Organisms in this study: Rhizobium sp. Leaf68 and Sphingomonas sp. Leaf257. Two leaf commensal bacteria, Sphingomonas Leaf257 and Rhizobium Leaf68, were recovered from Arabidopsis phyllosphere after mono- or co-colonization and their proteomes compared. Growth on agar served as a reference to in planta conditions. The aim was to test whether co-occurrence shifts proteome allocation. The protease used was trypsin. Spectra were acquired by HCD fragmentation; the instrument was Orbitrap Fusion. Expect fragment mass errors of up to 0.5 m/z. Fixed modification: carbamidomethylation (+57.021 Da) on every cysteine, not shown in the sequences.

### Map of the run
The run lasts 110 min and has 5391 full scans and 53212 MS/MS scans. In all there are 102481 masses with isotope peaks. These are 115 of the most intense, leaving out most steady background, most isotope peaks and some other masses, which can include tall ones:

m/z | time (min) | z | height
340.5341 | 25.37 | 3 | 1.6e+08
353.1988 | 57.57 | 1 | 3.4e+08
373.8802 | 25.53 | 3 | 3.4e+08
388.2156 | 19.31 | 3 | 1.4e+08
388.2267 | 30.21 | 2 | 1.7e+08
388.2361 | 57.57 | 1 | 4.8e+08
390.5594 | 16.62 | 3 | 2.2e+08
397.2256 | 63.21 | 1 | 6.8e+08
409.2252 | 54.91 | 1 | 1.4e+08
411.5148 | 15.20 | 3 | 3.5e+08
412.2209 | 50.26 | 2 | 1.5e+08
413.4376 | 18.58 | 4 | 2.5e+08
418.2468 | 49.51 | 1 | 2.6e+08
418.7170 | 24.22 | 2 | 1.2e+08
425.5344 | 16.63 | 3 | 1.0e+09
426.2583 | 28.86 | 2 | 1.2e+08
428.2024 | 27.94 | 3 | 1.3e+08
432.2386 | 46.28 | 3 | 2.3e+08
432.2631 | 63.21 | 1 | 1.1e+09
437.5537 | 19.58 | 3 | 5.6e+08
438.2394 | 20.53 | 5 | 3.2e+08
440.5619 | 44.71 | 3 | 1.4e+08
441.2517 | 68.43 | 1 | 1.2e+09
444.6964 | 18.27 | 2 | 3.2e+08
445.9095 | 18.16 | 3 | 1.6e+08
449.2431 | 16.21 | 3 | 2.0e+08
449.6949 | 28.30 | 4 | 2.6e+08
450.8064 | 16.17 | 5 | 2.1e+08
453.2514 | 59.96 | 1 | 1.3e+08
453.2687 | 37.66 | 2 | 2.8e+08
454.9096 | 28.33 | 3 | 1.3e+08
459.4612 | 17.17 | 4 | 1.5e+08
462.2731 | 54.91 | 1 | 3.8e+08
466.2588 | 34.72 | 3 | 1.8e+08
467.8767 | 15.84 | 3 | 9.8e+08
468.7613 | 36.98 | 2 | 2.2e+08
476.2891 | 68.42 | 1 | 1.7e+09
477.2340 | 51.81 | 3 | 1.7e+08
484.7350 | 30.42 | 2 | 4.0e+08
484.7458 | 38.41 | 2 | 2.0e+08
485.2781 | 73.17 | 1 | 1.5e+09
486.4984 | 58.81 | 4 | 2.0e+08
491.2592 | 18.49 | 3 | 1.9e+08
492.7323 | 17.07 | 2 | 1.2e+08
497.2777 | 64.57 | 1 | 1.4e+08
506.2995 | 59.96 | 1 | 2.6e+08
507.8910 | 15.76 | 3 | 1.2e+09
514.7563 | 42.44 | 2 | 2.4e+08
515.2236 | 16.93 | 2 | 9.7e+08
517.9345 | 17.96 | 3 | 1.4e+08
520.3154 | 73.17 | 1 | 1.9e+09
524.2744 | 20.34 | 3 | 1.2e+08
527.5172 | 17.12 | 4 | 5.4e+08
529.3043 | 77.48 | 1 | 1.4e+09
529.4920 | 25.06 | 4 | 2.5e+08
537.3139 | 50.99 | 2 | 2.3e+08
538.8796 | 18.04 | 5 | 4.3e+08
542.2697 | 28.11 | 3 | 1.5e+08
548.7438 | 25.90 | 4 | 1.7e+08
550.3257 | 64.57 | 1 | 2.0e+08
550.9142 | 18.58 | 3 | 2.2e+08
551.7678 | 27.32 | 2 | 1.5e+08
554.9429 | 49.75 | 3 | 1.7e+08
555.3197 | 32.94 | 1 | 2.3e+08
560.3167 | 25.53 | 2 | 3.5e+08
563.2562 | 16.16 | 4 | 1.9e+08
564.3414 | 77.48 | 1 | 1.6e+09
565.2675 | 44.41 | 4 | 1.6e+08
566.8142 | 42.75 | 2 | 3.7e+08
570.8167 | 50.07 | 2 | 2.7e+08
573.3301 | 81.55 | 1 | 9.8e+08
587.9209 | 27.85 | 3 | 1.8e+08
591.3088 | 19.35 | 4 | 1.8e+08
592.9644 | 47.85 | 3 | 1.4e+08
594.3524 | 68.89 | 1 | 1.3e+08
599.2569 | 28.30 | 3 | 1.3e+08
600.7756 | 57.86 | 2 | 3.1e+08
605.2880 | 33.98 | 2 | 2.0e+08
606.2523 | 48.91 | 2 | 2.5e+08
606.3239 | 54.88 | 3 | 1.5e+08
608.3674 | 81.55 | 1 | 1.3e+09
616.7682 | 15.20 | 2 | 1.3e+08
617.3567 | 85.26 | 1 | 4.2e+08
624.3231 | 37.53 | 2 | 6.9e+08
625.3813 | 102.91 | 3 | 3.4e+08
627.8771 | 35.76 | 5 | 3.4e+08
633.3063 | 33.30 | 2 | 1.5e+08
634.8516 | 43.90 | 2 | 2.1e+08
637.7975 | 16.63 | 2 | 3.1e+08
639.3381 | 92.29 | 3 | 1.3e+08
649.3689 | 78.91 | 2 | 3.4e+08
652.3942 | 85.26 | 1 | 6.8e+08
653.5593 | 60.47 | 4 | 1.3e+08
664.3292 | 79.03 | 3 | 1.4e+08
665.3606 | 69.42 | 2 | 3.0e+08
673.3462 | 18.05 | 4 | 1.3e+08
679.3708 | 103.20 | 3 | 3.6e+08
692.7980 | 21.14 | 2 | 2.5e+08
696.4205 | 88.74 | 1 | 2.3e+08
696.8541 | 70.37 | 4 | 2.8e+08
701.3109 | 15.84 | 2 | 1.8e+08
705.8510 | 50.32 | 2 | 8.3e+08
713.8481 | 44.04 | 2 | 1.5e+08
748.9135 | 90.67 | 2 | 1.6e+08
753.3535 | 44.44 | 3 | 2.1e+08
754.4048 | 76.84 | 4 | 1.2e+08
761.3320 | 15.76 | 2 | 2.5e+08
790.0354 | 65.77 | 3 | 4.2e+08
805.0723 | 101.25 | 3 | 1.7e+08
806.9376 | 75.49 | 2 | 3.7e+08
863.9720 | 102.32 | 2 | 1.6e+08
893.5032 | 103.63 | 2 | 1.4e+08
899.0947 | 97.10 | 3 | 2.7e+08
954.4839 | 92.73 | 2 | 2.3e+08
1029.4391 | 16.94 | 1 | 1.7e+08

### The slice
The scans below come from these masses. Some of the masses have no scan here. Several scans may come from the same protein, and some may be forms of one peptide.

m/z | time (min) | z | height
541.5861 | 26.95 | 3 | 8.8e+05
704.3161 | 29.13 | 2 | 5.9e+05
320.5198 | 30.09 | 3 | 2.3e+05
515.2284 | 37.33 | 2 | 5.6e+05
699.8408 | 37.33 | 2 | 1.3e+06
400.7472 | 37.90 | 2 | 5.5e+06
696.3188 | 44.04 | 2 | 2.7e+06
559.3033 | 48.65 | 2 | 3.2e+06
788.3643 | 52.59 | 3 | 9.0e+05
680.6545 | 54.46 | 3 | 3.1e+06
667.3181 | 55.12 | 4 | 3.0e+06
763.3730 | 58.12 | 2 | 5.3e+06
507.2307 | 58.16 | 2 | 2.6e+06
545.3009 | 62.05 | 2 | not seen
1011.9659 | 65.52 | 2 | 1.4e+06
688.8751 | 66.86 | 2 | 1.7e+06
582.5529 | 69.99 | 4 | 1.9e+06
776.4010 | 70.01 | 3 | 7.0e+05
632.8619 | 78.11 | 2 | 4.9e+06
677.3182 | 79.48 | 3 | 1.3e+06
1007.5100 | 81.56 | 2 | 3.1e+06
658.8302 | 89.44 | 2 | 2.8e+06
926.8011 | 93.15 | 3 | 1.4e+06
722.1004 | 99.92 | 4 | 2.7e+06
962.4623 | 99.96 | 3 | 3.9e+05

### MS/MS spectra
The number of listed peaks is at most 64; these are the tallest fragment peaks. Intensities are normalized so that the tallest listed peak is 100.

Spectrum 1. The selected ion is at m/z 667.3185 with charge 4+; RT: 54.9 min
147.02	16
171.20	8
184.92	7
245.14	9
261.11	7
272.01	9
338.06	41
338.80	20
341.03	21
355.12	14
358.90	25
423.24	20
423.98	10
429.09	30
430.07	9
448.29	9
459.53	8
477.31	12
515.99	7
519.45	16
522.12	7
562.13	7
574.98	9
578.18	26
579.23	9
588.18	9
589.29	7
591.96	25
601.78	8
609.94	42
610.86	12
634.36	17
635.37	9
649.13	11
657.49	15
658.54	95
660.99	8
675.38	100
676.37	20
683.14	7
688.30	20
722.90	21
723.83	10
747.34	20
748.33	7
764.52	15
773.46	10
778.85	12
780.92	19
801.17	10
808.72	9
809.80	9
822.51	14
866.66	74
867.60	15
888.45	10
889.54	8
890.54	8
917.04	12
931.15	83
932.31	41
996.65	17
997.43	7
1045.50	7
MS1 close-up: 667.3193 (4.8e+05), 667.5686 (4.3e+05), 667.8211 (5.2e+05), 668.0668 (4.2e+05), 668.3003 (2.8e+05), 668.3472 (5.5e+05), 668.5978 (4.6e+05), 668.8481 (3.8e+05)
Matches: {"FRELDRDGNDIITADEMPTTNSR": "very strong"}
What each peak is: 477.31 [y4], 578.18 [y5], 675.38 [y6], 338.06 [y6^2], 609.94 [b10^2], 722.90 [b12^2], 515.99 [b13^3], 808.72 [b14^2], 866.66 [b15^2], 931.15 [b16^2], 996.65 [b17^2], 245.14 [y2-NH3], 764.52 [b13-H2O^2 or b20^3], 773.46 [b13^2 or y14-H2O^2], 579.23 [y5 M+1], 676.37 [y6 M+1]

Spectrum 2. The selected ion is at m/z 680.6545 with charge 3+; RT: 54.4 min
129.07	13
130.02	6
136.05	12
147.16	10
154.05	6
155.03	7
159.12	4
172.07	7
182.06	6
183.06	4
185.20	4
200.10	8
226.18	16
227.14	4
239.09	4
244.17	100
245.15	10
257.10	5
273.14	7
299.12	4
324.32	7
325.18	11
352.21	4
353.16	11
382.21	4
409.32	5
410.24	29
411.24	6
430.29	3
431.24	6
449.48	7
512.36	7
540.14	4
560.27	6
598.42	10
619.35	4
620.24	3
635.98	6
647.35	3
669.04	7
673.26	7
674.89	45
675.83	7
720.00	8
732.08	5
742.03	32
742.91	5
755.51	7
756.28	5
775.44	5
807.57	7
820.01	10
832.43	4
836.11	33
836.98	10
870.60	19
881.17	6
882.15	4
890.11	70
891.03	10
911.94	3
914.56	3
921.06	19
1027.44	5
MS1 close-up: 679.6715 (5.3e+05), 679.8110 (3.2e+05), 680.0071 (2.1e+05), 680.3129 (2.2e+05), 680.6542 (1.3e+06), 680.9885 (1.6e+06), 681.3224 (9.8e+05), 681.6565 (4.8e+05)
Matches: {"QAGLGMPDRDYYLSNDPK": "weak", "QAGLGMPDRDYYISNDPK": "weak"}
I/L variants: identical fragment masses.
What each peak is (best match): 147.16 [y1], 244.17 [y2], 560.27 [y5], 673.26 [y6], 635.98 [y10^2], 742.03 [y12^2], 807.57 [y13^2], 836.11 [y14^2], 921.06 [y16^2], 200.10 [b2], 257.10 [b3], 226.18 [y2-H2O], 182.06 [b2-H2O], 239.09 [b3-H2O], 352.21 [b4-H2O], 353.16 [b4-NH3], 409.32 [b5-H2O], 410.24 [b5-NH3], 890.11 [b16-H2O^2], 172.07 [a2], 129.07 [y1-H2O or b3^2], 674.89 [parent-H2O^3], 136.05 [Imm-Y], 411.24 [b5-NH3 M+1]

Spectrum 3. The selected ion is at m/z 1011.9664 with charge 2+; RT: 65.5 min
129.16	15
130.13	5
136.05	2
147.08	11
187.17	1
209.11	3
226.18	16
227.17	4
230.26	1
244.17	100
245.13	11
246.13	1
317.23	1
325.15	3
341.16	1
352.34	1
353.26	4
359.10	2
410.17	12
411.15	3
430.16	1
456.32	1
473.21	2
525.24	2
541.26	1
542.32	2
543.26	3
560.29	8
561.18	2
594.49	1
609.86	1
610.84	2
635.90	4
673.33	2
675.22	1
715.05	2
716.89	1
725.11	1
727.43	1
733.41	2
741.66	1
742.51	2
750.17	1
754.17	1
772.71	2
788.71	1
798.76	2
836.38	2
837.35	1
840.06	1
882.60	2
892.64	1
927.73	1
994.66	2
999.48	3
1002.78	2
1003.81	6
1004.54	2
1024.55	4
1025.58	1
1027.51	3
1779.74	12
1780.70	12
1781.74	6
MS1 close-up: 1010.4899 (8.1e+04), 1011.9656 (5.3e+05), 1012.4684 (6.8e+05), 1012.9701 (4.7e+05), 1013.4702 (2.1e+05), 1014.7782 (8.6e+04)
Matches: {"(pyro)-QAGLGMPDRDYYLSNDPK": "weak", "(pyro)-QAGLGMPDRDYYISNDPK": "weak"}
I/L variants: identical fragment masses.
What each peak is (best match): 147.08 [y1], 244.17 [y2], 473.21 [y4], 560.29 [y5], 673.33 [y6], 836.38 [y7], 999.48 [y8], 635.90 [y10^2], 353.26 [b4], 410.17 [b5], 1024.55 [b10], 1779.74 [b16], 129.16 [y1-H2O], 226.18 [y2-H2O], 543.26 [y5-NH3], 325.15 [a4], 136.05 [Imm-Y], 411.15 [b5 M+1], 561.18 [y5 M+1], 1025.58 [b10 M+1], 1780.70 [b16 M+1]

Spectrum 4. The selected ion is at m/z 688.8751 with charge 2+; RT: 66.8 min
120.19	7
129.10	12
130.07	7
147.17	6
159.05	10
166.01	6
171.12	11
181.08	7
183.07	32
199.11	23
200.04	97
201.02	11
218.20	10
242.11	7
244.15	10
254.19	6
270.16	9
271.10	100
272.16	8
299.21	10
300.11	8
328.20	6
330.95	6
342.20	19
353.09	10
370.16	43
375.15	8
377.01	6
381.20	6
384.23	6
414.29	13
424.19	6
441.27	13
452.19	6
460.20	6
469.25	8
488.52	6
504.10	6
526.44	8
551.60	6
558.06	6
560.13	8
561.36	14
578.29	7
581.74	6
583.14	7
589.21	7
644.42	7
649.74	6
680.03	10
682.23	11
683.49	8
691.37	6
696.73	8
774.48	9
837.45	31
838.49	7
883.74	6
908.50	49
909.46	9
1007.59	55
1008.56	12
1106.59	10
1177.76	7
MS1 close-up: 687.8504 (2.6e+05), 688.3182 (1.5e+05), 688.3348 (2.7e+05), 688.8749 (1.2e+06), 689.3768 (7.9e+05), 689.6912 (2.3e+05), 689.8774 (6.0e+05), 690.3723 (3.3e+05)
Matches: {"AQAVVAFETEIAK": "very strong"}
What each peak is: 147.17 [y1], 218.20 [y2], 460.20 [y4], 561.36 [y5], 837.45 [y7], 908.50 [y8], 1007.59 [y9], 1106.59 [y10], 1177.76 [y11], 200.04 [b2], 271.10 [b3], 370.16 [b4], 469.25 [b5], 129.10 [y1-H2O], 183.07 [b2-NH3], 254.19 [b3-NH3], 353.09 [b4-NH3], 452.19 [b5-NH3], 342.20 [a4], 441.27 [a5], 680.03 [parent-H2O^2], 120.19 [Imm-F], 838.49 [y7 M+1], 909.46 [y8 M+1], 1008.56 [y9 M+1]

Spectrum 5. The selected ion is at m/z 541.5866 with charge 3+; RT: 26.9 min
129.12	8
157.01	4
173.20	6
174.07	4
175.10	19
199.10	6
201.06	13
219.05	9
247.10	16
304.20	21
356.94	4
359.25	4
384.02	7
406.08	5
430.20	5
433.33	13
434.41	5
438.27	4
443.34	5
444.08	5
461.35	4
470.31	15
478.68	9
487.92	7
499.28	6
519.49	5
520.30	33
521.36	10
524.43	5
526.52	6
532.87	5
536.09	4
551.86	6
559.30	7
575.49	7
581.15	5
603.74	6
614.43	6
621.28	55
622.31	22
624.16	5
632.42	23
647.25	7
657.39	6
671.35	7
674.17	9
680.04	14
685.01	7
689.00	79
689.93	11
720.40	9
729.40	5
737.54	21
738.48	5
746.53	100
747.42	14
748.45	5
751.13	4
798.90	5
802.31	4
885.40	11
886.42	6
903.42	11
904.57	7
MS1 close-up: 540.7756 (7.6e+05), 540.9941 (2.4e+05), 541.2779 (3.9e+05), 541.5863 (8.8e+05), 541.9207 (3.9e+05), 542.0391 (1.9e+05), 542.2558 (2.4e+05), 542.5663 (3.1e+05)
Matches: {"MDLNRDGTVTSEER": "very strong"}
What each peak is: 175.10 [y1], 304.20 [y2], 433.33 [y3], 520.30 [y4], 621.28 [y5], 720.40 [y6], 575.49 [y10^2], 632.42 [y11^2], 689.00 [y12^2], 746.53 [y13^2], 247.10 [b2], 802.31 [b7], 903.42 [b8], 680.04 [y12-H2O^2], 737.54 [y13-H2O^2], 885.40 [b8-H2O], 219.05 [a2], 434.41 [y3 M+1], 521.36 [y4 M+1], 622.31 [y5 M+1], 904.57 [b8 M+1]

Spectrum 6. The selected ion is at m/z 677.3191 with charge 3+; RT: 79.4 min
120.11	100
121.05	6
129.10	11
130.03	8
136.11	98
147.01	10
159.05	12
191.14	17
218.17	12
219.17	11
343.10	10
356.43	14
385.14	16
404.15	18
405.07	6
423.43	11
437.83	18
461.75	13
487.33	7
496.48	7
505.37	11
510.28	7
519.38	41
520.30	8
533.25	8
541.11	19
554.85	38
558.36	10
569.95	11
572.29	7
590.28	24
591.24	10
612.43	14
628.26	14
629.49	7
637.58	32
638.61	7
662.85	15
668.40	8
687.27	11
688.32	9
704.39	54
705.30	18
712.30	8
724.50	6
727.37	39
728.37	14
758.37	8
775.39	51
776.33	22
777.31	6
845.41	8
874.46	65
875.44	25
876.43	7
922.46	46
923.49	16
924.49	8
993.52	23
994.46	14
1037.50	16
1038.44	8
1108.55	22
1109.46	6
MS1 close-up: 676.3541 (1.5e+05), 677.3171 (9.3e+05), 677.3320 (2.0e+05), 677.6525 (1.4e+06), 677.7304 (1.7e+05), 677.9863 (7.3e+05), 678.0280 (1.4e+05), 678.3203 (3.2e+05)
Matches: {"SVRPGDDFYAFANGEWAK": "very strong"}
What each peak is: 147.01 [y1], 218.17 [y2], 404.15 [y3], 533.25 [y4], 590.28 [y5], 704.39 [y6], 775.39 [y7], 922.46 [y8], 461.75 [y8^2], 993.52 [y9], 343.10 [b3], 612.43 [b6], 727.37 [b7], 874.46 [b8], 437.83 [b8^2], 1037.50 [b9], 519.38 [b9^2], 1108.55 [b10], 554.85 [b10^2], 628.26 [b11^2], 129.10 [y1-H2O], 572.29 [y5-H2O], 687.27 [y6-NH3], 569.95 [y10-H2O^2], 510.28 [b9-H2O^2], 120.11 [Imm-F], 136.11 [Imm-Y], 159.05 [Imm-W], 405.07 [y3 M+1], 591.24 [y5 M+1], 705.30 [y6 M+1], 728.37 [b7 M+1], 776.33 [y7 M+1], 875.44 [b8 M+1], 923.49 [y8 M+1], 994.46 [y9 M+1], 1038.44 [b9 M+1], 1109.46 [b10 M+1]

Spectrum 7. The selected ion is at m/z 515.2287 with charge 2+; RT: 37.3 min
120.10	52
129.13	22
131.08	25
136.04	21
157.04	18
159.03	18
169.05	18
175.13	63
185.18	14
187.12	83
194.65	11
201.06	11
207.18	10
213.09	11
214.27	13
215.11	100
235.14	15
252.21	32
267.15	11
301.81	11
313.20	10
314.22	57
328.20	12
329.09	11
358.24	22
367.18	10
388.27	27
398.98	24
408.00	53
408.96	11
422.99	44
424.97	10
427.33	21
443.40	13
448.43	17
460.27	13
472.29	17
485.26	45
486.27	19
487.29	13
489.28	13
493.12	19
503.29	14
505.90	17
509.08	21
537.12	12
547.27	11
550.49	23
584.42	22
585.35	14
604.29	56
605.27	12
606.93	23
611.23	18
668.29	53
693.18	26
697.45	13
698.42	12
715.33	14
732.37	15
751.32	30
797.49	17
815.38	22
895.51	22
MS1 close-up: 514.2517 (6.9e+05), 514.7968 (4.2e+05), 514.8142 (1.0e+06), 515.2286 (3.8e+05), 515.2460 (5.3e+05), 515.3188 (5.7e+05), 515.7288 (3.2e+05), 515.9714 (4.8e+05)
Matches: {"VDFGSM(ox)MAR": "weak", "VDFGSMM(ox)AR": "weak"}
Localization is not certain.
What each peak is (best match): 175.13 [y1], 611.23 [y5], 668.29 [y6], 815.38 [y7], 408.00 [y7^2], 215.11 [b2], 157.04 [y1-H2O], 187.12 [a2], 120.10 [Imm-F]

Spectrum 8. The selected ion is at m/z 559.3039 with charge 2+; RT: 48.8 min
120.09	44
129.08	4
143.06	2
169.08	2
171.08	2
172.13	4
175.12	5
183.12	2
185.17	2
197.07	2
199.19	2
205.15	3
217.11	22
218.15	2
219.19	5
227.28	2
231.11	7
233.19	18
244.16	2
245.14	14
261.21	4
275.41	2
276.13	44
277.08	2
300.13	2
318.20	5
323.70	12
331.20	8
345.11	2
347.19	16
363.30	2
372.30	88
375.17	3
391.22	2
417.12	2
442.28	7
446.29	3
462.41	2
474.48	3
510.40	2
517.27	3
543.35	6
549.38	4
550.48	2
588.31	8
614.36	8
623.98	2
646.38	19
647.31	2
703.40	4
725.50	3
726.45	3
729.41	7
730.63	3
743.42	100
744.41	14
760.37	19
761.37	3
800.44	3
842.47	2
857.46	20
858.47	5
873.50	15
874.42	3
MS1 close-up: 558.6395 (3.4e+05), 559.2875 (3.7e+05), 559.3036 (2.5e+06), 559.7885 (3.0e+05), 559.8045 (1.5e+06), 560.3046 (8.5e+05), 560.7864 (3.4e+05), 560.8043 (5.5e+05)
Matches: {"AGFVPPSVTSR": "very strong"}
What each peak is: 175.12 [y1], 549.38 [y5], 646.38 [y6], 323.70 [y6^2], 743.42 [y7], 372.30 [y7^2], 842.47 [y8], 129.08 [b2], 276.13 [b3], 375.17 [b4], 245.14 [y2-NH3], 725.50 [y7-H2O], 726.45 [y7-NH3], 347.19 [a4], 120.09 [Imm-F], 550.48 [y5 M+1], 647.31 [y6 M+1], 744.41 [y7 M+1]

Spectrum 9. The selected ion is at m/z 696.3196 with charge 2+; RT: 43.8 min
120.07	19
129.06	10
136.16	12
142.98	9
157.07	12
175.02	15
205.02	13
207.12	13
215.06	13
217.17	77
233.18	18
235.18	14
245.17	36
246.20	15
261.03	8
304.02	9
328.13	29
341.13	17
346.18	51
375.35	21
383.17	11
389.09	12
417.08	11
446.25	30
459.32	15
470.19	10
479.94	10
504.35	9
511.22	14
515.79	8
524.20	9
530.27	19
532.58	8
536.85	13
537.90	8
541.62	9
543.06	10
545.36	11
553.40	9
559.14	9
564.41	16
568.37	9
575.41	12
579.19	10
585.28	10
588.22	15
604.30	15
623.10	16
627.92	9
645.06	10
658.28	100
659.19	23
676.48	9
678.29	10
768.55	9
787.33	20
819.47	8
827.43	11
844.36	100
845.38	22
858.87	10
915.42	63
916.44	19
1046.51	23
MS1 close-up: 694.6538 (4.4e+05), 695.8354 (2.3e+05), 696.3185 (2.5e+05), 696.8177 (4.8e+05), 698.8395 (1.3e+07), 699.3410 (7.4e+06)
Matches: {"MLTMAGEPDAEAR": "very strong"}
What each peak is: 175.02 [y1], 246.20 [y2], 375.35 [y3], 446.25 [y4], 658.28 [y6], 787.33 [y7], 844.36 [y8], 915.42 [y9], 1046.51 [y10], 245.17 [b2], 346.18 [b3], 157.07 [y1-H2O], 328.13 [b3-H2O], 530.27 [b5-H2O], 217.17 [a2], 659.19 [y6 M+1], 845.38 [y8 M+1], 916.44 [y9 M+1]

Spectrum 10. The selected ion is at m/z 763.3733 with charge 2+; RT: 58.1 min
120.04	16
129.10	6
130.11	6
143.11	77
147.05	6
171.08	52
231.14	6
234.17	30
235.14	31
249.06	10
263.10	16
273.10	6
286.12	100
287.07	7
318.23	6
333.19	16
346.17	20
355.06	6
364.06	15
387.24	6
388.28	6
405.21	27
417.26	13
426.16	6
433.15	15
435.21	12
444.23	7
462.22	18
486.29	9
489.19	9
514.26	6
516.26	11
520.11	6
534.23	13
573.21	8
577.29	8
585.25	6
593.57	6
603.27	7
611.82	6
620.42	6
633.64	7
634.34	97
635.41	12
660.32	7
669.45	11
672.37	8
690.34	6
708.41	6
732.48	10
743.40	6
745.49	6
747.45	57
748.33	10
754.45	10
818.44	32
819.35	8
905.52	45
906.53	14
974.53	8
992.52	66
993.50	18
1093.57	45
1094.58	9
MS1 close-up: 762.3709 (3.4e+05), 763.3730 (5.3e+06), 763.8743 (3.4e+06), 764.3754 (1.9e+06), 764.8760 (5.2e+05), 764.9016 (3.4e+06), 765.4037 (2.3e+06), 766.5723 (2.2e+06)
Matches: {"AVDFTSSALGDEVSK": "very strong"}
What each peak is: 147.05 [y1], 234.17 [y2], 333.19 [y3], 462.22 [y4], 577.29 [y5], 634.34 [y6], 747.45 [y7], 818.44 [y8], 905.52 [y9], 992.52 [y10], 1093.57 [y11], 171.08 [b2], 286.12 [b3], 433.15 [b4], 534.23 [b5], 708.41 [b7], 129.10 [y1-H2O], 974.53 [y10-H2O], 611.82 [y12-H2O^2], 669.45 [y13-H2O^2], 516.26 [b5-H2O], 603.27 [b6-H2O], 690.34 [b7-H2O], 143.11 [a2], 405.21 [a4], 754.45 [parent-H2O^2], 120.04 [Imm-F], 635.41 [y6 M+1], 748.33 [y7 M+1], 819.35 [y8 M+1], 906.53 [y9 M+1], 993.50 [y10 M+1], 1094.58 [y11 M+1]

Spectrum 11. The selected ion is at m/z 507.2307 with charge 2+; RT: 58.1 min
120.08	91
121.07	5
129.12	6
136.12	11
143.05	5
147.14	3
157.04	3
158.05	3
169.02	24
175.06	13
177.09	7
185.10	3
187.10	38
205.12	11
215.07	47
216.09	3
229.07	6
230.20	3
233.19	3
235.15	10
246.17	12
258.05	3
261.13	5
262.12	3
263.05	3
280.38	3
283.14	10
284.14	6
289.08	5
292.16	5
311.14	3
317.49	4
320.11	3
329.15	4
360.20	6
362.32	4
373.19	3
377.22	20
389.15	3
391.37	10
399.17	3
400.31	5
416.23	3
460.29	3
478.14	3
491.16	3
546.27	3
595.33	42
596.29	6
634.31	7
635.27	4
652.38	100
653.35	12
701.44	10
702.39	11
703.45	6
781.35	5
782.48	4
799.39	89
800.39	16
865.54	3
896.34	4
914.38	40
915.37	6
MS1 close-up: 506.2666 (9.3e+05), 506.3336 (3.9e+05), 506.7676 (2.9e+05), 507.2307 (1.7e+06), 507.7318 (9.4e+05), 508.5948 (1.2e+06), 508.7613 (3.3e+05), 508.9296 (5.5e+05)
Matches: {"VDFGSMMAR": "very strong"}
What each peak is: 175.06 [y1], 246.17 [y2], 377.22 [y3], 595.33 [y5], 652.38 [y6], 799.39 [y7], 914.38 [y8], 215.07 [b2], 362.32 [b3], 360.20 [y3-NH3], 634.31 [y6-H2O], 781.35 [y7-H2O], 391.37 [y7-H2O^2], 896.34 [y8-H2O], 187.10 [a2], 120.08 [Imm-F], 596.29 [y5 M+1], 653.35 [y6 M+1], 800.39 [y7 M+1], 915.37 [y8 M+1]

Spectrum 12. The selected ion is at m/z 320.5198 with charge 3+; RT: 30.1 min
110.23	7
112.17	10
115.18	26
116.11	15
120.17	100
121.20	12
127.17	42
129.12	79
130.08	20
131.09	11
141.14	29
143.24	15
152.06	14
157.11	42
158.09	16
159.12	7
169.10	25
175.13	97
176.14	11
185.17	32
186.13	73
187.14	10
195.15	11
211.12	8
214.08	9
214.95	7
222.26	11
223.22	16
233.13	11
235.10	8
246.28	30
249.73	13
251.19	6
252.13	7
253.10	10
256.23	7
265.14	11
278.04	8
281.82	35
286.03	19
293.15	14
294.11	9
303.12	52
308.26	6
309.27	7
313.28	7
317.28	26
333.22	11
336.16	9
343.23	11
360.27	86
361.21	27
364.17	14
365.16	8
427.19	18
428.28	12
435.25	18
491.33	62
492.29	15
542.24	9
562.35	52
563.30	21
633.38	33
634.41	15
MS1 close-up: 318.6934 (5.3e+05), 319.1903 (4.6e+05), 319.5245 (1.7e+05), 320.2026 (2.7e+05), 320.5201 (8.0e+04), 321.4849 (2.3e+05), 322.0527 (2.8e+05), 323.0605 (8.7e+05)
Matches: {"NVLAAMGKR": "very strong"}
What each peak is: 175.13 [y1], 303.12 [y2], 360.27 [y3], 491.33 [y4], 246.28 [y4^2], 562.35 [y5], 281.82 [y5^2], 633.38 [y6], 317.28 [y6^2], 214.08 [b2], 235.10 [b5^2], 157.11 [y1-H2O], 343.23 [y3-NH3], 308.26 [y6-H2O^2], 309.27 [b3-H2O], 186.13 [a2], 361.21 [y3 M+1], 492.29 [y4 M+1], 563.30 [y5 M+1], 634.41 [y6 M+1]

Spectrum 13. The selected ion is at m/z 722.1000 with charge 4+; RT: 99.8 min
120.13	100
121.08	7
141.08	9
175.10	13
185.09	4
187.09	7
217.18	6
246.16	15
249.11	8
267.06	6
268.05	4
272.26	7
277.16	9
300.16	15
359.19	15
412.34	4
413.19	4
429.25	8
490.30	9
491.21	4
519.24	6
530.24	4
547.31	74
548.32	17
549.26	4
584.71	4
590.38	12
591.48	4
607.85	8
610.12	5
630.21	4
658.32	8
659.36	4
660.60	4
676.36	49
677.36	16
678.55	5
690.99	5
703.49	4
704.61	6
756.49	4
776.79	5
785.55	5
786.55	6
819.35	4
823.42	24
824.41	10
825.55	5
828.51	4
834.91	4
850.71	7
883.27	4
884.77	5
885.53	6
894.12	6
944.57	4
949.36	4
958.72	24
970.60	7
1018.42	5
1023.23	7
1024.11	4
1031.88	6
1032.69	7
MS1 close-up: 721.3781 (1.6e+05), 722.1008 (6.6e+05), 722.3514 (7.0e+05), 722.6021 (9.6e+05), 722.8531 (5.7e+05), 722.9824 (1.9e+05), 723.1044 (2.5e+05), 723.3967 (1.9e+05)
Matches: {"LWELDRNKDGEITESEFFEGMLAR": "very strong"}
What each peak is: 175.10 [y1], 246.16 [y2], 359.19 [y3], 490.30 [y4], 547.31 [y5], 676.36 [y6], 823.42 [y7], 970.60 [y8], 300.16 [b2], 429.25 [b3], 894.12 [b15^2], 958.72 [b16^2], 530.24 [y5-NH3], 120.13 [Imm-F], 491.21 [y4 M+1], 548.32 [y5 M+1], 677.36 [y6 M+1], 824.41 [y7 M+1]

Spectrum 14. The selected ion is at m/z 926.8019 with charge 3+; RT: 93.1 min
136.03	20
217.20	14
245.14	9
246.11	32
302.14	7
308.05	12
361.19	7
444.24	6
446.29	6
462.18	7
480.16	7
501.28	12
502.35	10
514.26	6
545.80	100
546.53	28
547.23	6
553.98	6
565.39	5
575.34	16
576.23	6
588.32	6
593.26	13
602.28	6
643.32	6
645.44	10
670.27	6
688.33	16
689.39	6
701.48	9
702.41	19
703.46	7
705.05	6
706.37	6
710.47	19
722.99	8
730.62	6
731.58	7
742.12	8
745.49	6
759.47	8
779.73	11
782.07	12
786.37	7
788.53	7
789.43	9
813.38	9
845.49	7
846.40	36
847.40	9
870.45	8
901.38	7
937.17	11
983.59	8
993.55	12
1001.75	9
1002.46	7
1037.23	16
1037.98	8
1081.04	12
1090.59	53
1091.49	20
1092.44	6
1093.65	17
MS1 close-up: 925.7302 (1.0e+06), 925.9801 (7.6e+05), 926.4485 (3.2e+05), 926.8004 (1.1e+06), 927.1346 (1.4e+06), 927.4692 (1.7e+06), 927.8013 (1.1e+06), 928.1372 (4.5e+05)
Matches: {"SGYATLLAEADRNGVGIPFGSGVGQDAR": "very strong"}
What each peak is: 246.11 [y2], 245.14 [y4^2], 645.44 [y6], 702.41 [y7], 789.43 [y8], 846.40 [y9], 993.55 [y10], 1090.59 [y11], 545.80 [y11^2], 901.38 [y18^2], 937.17 [y19^2], 1001.75 [y20^2], 1037.23 [y21^2], 1093.65 [y22^2], 308.05 [b3], 480.16 [b5], 593.26 [b6], 706.37 [b7], 710.47 [b14^2], 788.53 [b16^2], 462.18 [b5-H2O], 575.34 [b6-H2O], 688.33 [b7-H2O], 759.47 [b8-H2O], 701.48 [b14-H2O^2], 136.03 [Imm-Y], 576.23 [b6-H2O M+1], 689.39 [b7-H2O M+1], 703.46 [y7 M+1], 847.40 [y9 M+1], 1091.49 [y11 M+1]

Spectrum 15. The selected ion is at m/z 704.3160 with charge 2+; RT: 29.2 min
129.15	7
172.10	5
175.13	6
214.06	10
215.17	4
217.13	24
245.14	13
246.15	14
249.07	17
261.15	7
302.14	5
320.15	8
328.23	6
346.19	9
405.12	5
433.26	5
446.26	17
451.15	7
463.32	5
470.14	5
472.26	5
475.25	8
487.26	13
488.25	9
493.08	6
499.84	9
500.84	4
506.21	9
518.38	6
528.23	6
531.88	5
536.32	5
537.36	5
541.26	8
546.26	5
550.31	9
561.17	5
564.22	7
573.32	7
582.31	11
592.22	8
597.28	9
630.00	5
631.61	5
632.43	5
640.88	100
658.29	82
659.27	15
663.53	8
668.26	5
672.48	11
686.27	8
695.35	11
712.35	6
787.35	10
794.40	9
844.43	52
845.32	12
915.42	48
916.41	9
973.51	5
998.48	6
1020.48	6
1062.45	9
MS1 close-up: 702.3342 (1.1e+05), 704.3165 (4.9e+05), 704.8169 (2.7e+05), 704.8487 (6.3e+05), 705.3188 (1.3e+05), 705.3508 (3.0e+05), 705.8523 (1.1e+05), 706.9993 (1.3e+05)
Against scan 9, this peptide measures about 15.99 Da heavier. Recurring here: scan 9's b3, y1, y2, y4, y6, y7, y8 and y9. Moved by the same mass: that scan's y10 to 1062.45.
Matches: {"MLTM(ox)AGEPDAEAR": "very strong"}
What each peak is: 175.13 [y1], 246.15 [y2], 446.26 [y4], 561.17 [y5], 658.29 [y6], 787.35 [y7], 844.43 [y8], 915.42 [y9], 1062.45 [y10], 531.88 [y10^2], 582.31 [y11^2], 245.14 [b2], 346.19 [b3], 493.08 [b4], 564.22 [b5], 328.23 [b3-H2O], 475.25 [b4-H2O], 546.26 [b5-H2O], 217.13 [a2], 536.32 [a5], 695.35 [parent-H2O^2], 659.27 [y6 M+1], 845.32 [y8 M+1], 916.41 [y9 M+1]

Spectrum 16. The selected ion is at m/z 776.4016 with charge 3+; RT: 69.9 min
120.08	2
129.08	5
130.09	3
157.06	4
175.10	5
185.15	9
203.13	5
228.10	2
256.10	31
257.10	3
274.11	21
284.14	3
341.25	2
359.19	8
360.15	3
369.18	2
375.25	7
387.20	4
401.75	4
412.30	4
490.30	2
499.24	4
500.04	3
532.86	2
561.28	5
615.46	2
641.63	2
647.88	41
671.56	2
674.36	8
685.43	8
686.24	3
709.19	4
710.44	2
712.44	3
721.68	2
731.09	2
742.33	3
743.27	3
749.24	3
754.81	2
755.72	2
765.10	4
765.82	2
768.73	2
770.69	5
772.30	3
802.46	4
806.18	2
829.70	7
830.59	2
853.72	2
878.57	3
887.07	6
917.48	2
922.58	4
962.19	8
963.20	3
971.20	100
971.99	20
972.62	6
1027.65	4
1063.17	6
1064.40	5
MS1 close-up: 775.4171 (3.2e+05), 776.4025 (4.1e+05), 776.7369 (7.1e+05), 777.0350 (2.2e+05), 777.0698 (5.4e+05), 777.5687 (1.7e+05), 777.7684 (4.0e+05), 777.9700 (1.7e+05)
Matches: {"TTAIPADKSSYGAFDKLADLSR": "very strong"}
What each peak is: 375.25 [y3], 561.28 [y5], 674.36 [y6], 802.46 [y7], 401.75 [y7^2], 917.48 [y8], 887.07 [y16^2], 922.58 [y17^2], 971.20 [y18^2], 647.88 [y18^3], 1027.65 [y19^2], 1063.17 [y20^2], 203.13 [b2], 274.11 [b3], 387.20 [b4], 972.62 [b10], 157.06 [y1-H2O], 185.15 [b2-H2O], 256.10 [b3-H2O], 369.18 [b4-H2O], 359.19 [a4], 120.08 [Imm-F]

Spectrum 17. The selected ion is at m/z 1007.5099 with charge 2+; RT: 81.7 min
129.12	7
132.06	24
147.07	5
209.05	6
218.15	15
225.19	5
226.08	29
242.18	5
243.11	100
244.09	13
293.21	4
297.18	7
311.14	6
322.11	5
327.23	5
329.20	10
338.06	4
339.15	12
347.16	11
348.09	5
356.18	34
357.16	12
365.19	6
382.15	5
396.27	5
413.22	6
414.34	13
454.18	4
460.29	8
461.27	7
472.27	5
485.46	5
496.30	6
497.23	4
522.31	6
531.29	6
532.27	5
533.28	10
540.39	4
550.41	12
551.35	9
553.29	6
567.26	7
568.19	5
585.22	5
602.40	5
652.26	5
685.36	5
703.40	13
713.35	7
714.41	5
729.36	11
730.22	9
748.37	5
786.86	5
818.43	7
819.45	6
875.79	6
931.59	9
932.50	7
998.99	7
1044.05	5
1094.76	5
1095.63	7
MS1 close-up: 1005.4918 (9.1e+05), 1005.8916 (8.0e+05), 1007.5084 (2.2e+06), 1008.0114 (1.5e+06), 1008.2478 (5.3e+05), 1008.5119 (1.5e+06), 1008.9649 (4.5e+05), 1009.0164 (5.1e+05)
Matches: {"NQIGTAYATYLDTAAIEAK": "very strong"}
What each peak is: 147.07 [y1], 218.15 [y2], 347.16 [y3], 460.29 [y4], 531.29 [y5], 602.40 [y6], 703.40 [y7], 818.43 [y8], 931.59 [y9], 243.11 [b2], 356.18 [b3], 413.22 [b4], 585.22 [b6], 748.37 [b7], 819.45 [b8], 129.12 [y1-H2O], 329.20 [y3-H2O], 685.36 [y7-H2O], 225.19 [b2-H2O], 226.08 [b2-NH3], 339.15 [b3-NH3], 396.27 [b4-NH3], 496.30 [b5-H2O], 567.26 [b6-H2O], 357.16 [b3 M+1]

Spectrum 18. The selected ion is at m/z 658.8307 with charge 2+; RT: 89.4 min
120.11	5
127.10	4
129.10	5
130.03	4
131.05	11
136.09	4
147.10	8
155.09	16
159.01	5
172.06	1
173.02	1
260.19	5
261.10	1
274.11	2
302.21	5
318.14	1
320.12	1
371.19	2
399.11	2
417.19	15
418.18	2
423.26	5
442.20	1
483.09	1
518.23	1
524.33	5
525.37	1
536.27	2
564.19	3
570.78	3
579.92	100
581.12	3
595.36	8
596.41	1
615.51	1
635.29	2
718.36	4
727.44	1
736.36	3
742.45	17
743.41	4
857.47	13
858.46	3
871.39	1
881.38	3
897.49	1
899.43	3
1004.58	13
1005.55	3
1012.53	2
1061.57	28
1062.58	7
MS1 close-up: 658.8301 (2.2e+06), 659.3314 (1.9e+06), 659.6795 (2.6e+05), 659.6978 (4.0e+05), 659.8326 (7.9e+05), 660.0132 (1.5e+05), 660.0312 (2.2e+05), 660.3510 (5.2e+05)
Matches: {"SAPGFDFATYLK": "very strong"}
What each peak is: 147.10 [y1], 260.19 [y2], 423.26 [y3], 524.33 [y4], 595.36 [y5], 742.45 [y6], 857.47 [y7], 1004.58 [y8], 1061.57 [y9], 579.92 [y10^2], 159.01 [b2], 129.10 [y1-H2O], 570.78 [y10-H2O^2], 131.05 [a2], 120.11 [Imm-F], 136.09 [Imm-Y], 525.37 [y4 M+1], 596.41 [y5 M+1], 743.41 [y6 M+1], 858.46 [y7 M+1], 1005.55 [y8 M+1], 1062.58 [y9 M+1]

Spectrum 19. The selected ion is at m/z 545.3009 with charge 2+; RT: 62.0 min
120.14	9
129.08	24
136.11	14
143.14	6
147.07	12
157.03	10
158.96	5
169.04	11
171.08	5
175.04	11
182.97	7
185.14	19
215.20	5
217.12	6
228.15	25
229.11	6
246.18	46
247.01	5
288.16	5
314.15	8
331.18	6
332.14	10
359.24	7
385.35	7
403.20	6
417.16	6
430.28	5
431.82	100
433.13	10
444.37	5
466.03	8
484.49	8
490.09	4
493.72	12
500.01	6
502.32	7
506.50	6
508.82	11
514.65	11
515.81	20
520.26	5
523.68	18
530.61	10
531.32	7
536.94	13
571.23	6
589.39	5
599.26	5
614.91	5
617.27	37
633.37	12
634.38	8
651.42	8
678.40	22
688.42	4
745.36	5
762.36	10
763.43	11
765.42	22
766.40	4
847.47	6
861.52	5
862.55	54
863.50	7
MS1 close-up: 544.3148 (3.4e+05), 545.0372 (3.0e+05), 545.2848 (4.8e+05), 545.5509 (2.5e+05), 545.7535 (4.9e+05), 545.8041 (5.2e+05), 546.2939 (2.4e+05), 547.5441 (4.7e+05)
Matches: {"AGVPSFVADVK": "very strong"}
What each peak is: 147.07 [y1], 246.18 [y2], 678.40 [y6], 765.42 [y7], 862.55 [y8], 431.82 [y8^2], 129.08 [b2], 228.15 [b3], 120.14 [Imm-F], 766.40 [y7 M+1], 863.50 [y8 M+1]

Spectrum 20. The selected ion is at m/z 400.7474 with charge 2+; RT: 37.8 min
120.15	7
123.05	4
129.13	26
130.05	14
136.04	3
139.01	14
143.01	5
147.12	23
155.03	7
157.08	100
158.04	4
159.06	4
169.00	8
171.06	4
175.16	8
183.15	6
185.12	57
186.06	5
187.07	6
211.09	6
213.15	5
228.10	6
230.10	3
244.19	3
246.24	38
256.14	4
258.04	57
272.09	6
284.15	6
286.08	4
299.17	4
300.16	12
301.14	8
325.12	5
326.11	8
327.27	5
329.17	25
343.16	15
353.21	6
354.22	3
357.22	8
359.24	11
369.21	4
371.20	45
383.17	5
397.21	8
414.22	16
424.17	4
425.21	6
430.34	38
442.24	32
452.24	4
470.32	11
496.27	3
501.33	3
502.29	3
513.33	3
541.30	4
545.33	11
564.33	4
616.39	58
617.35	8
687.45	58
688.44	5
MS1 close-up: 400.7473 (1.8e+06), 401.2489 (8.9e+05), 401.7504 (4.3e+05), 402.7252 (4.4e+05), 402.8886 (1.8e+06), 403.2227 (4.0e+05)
Matches: {"LAADALVK": "very strong"}
What each peak is: 147.12 [y1], 246.24 [y2], 359.24 [y3], 430.34 [y4], 545.33 [y5], 616.39 [y6], 687.45 [y7], 185.12 [b2], 256.14 [b3], 371.20 [b4], 442.24 [b5], 129.13 [y1-H2O], 353.21 [b4-H2O], 424.17 [b5-H2O], 157.08 [a2], 343.16 [a4], 414.22 [a5], 617.35 [y6 M+1], 688.44 [y7 M+1]

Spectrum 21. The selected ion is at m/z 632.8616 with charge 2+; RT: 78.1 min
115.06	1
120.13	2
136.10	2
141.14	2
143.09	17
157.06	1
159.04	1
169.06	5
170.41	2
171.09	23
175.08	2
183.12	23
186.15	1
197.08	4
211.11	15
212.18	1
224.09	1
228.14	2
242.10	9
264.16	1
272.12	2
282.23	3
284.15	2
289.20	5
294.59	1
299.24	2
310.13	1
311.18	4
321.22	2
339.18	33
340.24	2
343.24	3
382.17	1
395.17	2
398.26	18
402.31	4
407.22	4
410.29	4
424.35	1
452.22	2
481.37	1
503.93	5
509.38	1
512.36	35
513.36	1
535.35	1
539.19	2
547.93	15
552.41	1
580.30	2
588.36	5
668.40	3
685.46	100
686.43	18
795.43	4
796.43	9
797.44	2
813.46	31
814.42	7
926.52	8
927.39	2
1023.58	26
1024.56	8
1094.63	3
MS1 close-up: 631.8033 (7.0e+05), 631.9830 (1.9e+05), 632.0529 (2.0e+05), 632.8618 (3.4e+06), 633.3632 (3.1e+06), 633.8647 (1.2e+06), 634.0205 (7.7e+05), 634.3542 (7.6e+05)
Matches: {"GLAPIQPWLNR": "very strong"}
What each peak is: 175.08 [y1], 289.20 [y2], 402.31 [y3], 588.36 [y4], 685.46 [y5], 343.24 [y5^2], 813.46 [y6], 407.22 [y6^2], 926.52 [y7], 1023.58 [y8], 512.36 [y8^2], 1094.63 [y9], 547.93 [y9^2], 171.09 [b2], 242.10 [b3], 339.18 [b4], 668.40 [y5-NH3], 795.43 [y6-H2O], 796.43 [y6-NH3], 321.22 [b4-H2O], 143.09 [a2], 311.18 [a4], 686.43 [y5 M+1], 797.44 [y6-NH3 M+1], 814.42 [y6 M+1], 927.39 [y7 M+1], 1024.56 [y8 M+1]

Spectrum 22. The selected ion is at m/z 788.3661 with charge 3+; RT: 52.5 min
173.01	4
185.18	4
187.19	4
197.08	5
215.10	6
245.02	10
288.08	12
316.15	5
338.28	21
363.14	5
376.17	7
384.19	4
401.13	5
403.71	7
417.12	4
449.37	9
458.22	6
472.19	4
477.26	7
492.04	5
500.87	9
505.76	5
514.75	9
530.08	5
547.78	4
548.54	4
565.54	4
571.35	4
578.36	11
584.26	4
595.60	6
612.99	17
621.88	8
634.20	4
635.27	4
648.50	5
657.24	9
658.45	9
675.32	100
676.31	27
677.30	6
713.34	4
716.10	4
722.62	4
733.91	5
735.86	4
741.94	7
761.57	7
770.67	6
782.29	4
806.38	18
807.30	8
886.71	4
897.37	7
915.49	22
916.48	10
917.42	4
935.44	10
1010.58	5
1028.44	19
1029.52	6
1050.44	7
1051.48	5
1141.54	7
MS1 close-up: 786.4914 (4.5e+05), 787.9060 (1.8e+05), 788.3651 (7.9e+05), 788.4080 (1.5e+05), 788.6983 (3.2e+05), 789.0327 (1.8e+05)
Compared with scan 1, this peptide measures about 303.17 Da lighter. Shared peaks include scan 1's y4, y5, y6 and y6^2. Shifted by that mass, divided by the ion's charge: that scan's b10^2 to 458.22 (b8^2 here), b12^2 to 571.35 (b10^2 here), b14^2 to 657.24 (b12^2 here).
Matches: {"ELDRDGNDIITADEMPTTNSR": "very strong"}
What each peak is: 376.17 [y3], 477.26 [y4], 578.36 [y5], 675.32 [y6], 338.28 [y6^2], 806.38 [y7], 403.71 [y7^2], 935.44 [y8], 1050.44 [y9], 915.49 [b8], 458.22 [b8^2], 1028.44 [b9], 514.75 [b9^2], 1141.54 [b10], 571.35 [b10^2], 621.88 [b11^2], 657.24 [b12^2], 897.37 [b8-H2O], 449.37 [b8-H2O^2], 612.99 [b11-H2O^2], 215.10 [a2], 676.31 [y6 M+1], 807.30 [y7 M+1], 916.48 [b8 M+1], 1029.52 [b9 M+1]

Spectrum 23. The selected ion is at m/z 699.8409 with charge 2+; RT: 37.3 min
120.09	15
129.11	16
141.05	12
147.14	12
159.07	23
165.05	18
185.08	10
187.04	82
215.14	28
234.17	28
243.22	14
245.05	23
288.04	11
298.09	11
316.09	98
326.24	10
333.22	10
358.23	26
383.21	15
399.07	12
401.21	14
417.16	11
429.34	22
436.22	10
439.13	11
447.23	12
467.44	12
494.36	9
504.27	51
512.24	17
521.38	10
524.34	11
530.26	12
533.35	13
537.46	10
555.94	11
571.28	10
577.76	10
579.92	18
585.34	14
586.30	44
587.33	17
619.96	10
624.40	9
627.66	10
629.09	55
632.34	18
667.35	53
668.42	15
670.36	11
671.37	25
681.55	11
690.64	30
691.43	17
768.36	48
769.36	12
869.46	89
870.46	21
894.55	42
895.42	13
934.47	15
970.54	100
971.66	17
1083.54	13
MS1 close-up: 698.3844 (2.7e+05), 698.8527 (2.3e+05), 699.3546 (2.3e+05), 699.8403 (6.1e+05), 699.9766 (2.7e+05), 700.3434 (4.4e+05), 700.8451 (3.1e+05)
Matches: {"ADELTTTYGNVSK": "very strong"}
What each peak is: 147.14 [y1], 234.17 [y2], 333.22 [y3], 447.23 [y4], 504.27 [y5], 667.35 [y6], 768.36 [y7], 869.46 [y8], 970.54 [y9], 1083.54 [y10], 187.04 [b2], 316.09 [b3], 530.26 [b5], 129.11 [y1-H2O], 298.09 [b3-H2O], 512.24 [b5-H2O], 934.47 [b9-H2O], 159.07 [a2], 288.04 [a3], 401.21 [a4], 429.34 [b4 or y4-H2O], 668.42 [y6 M+1], 769.36 [y7 M+1], 870.46 [y8 M+1], 971.66 [y9 M+1]

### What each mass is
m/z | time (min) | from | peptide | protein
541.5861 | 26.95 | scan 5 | MDLNRDGTVTSEER | EF-hand domain-containing protein (A0ABU5LNH6)
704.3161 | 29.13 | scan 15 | MLTM(ox)AGEPDAEAR | M13 family metallopeptidase (A0ABU5LL59)
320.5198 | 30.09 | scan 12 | NVLAAMGKR | M13 family metallopeptidase (A0ABU5LL59)
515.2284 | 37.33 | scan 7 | VDFGSM(ox)MAR (site uncertain) | EF-hand domain-containing protein (A0ABU5LNH6)
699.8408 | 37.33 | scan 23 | ADELTTTYGNVSK | ATP-binding protein (A0A147J2Z2)
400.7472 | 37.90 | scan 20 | LAADALVK | M13 family metallopeptidase (A0ABU5LL59)
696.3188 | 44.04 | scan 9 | MLTMAGEPDAEAR | M13 family metallopeptidase (A0ABU5LL59)
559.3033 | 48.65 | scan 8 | AGFVPPSVTSR | EF-hand domain-containing protein (A0ABU5LNH6)
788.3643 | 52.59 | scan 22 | ELDRDGNDIITADEMPTTNSR | EF-hand domain-containing protein (A0ABU5LNH6)
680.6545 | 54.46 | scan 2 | QAGLGMPDRDYYLSNDPK (I or L uncertain) | M13 family metallopeptidase (A0ABU5LL59)
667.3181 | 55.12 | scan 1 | FRELDRDGNDIITADEMPTTNSR | EF-hand domain-containing protein (A0ABU5LNH6)
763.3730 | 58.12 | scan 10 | AVDFTSSALGDEVSK | M13 family metallopeptidase (A0ABU5LL59)
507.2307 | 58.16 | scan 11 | VDFGSMMAR | EF-hand domain-containing protein (A0ABU5LNH6)
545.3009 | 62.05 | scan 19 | AGVPSFVADVK | ATP-binding protein (A0A147J2Z2)
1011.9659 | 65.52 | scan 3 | (pyro)-QAGLGMPDRDYYLSNDPK (I or L uncertain) | M13 family metallopeptidase (A0ABU5LL59)
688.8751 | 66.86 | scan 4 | AQAVVAFETEIAK | M13 family metallopeptidase (A0ABU5LL59)
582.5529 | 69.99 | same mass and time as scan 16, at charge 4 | TTAIPADKSSYGAFDKLADLSR | M13 family metallopeptidase (A0ABU5LL59)
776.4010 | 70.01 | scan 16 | TTAIPADKSSYGAFDKLADLSR | M13 family metallopeptidase (A0ABU5LL59)
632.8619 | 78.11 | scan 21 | GLAPIQPWLNR | M13 family metallopeptidase (A0ABU5LL59)
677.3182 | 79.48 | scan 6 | SVRPGDDFYAFANGEWAK | a variant or close relative of M13 family metallopeptidase (A0ABU5LL59)
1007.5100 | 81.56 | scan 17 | NQIGTAYATYLDTAAIEAK | M13 family metallopeptidase (A0ABU5LL59)
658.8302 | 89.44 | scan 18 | SAPGFDFATYLK | M13 family metallopeptidase (A0ABU5LL59)
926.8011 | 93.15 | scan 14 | SGYATLLAEADRNGVGIPFGSGVGQDAR | M13 family metallopeptidase (A0ABU5LL59)
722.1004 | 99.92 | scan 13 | LWELDRNKDGEITESEFFEGMLAR | EF-hand domain-containing protein (A0ABU5LNH6)
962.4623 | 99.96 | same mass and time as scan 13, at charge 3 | LWELDRNKDGEITESEFFEGMLAR | EF-hand domain-containing protein (A0ABU5LNH6)

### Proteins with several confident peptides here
- Scans 1, 5, 7, 8, 11, 13 and 22: 6 peptides of EF-hand domain-containing protein (N4G62_04360, A0ABU5LNH6, Sphingomonas sanguinis). These scans cover residues 40-59, 61-107 and 111-124 of its 152 residues.
- Scans 2, 3, 4, 6, 9, 10, 12, 14, 15, 16, 17, 18, 20 and 21: 12 peptides of M13 family metallopeptidase (N4G62_01310, A0ABU5LL59, Sphingomonas sanguinis) or of its close relatives.
- Scans 19 and 23: 2 peptides of ATP-binding protein (SB4_01245, A0A147J2Z2, Sphingomonas sanguinis). These scans cover residues 52-62 and 171-183 of its 539 residues.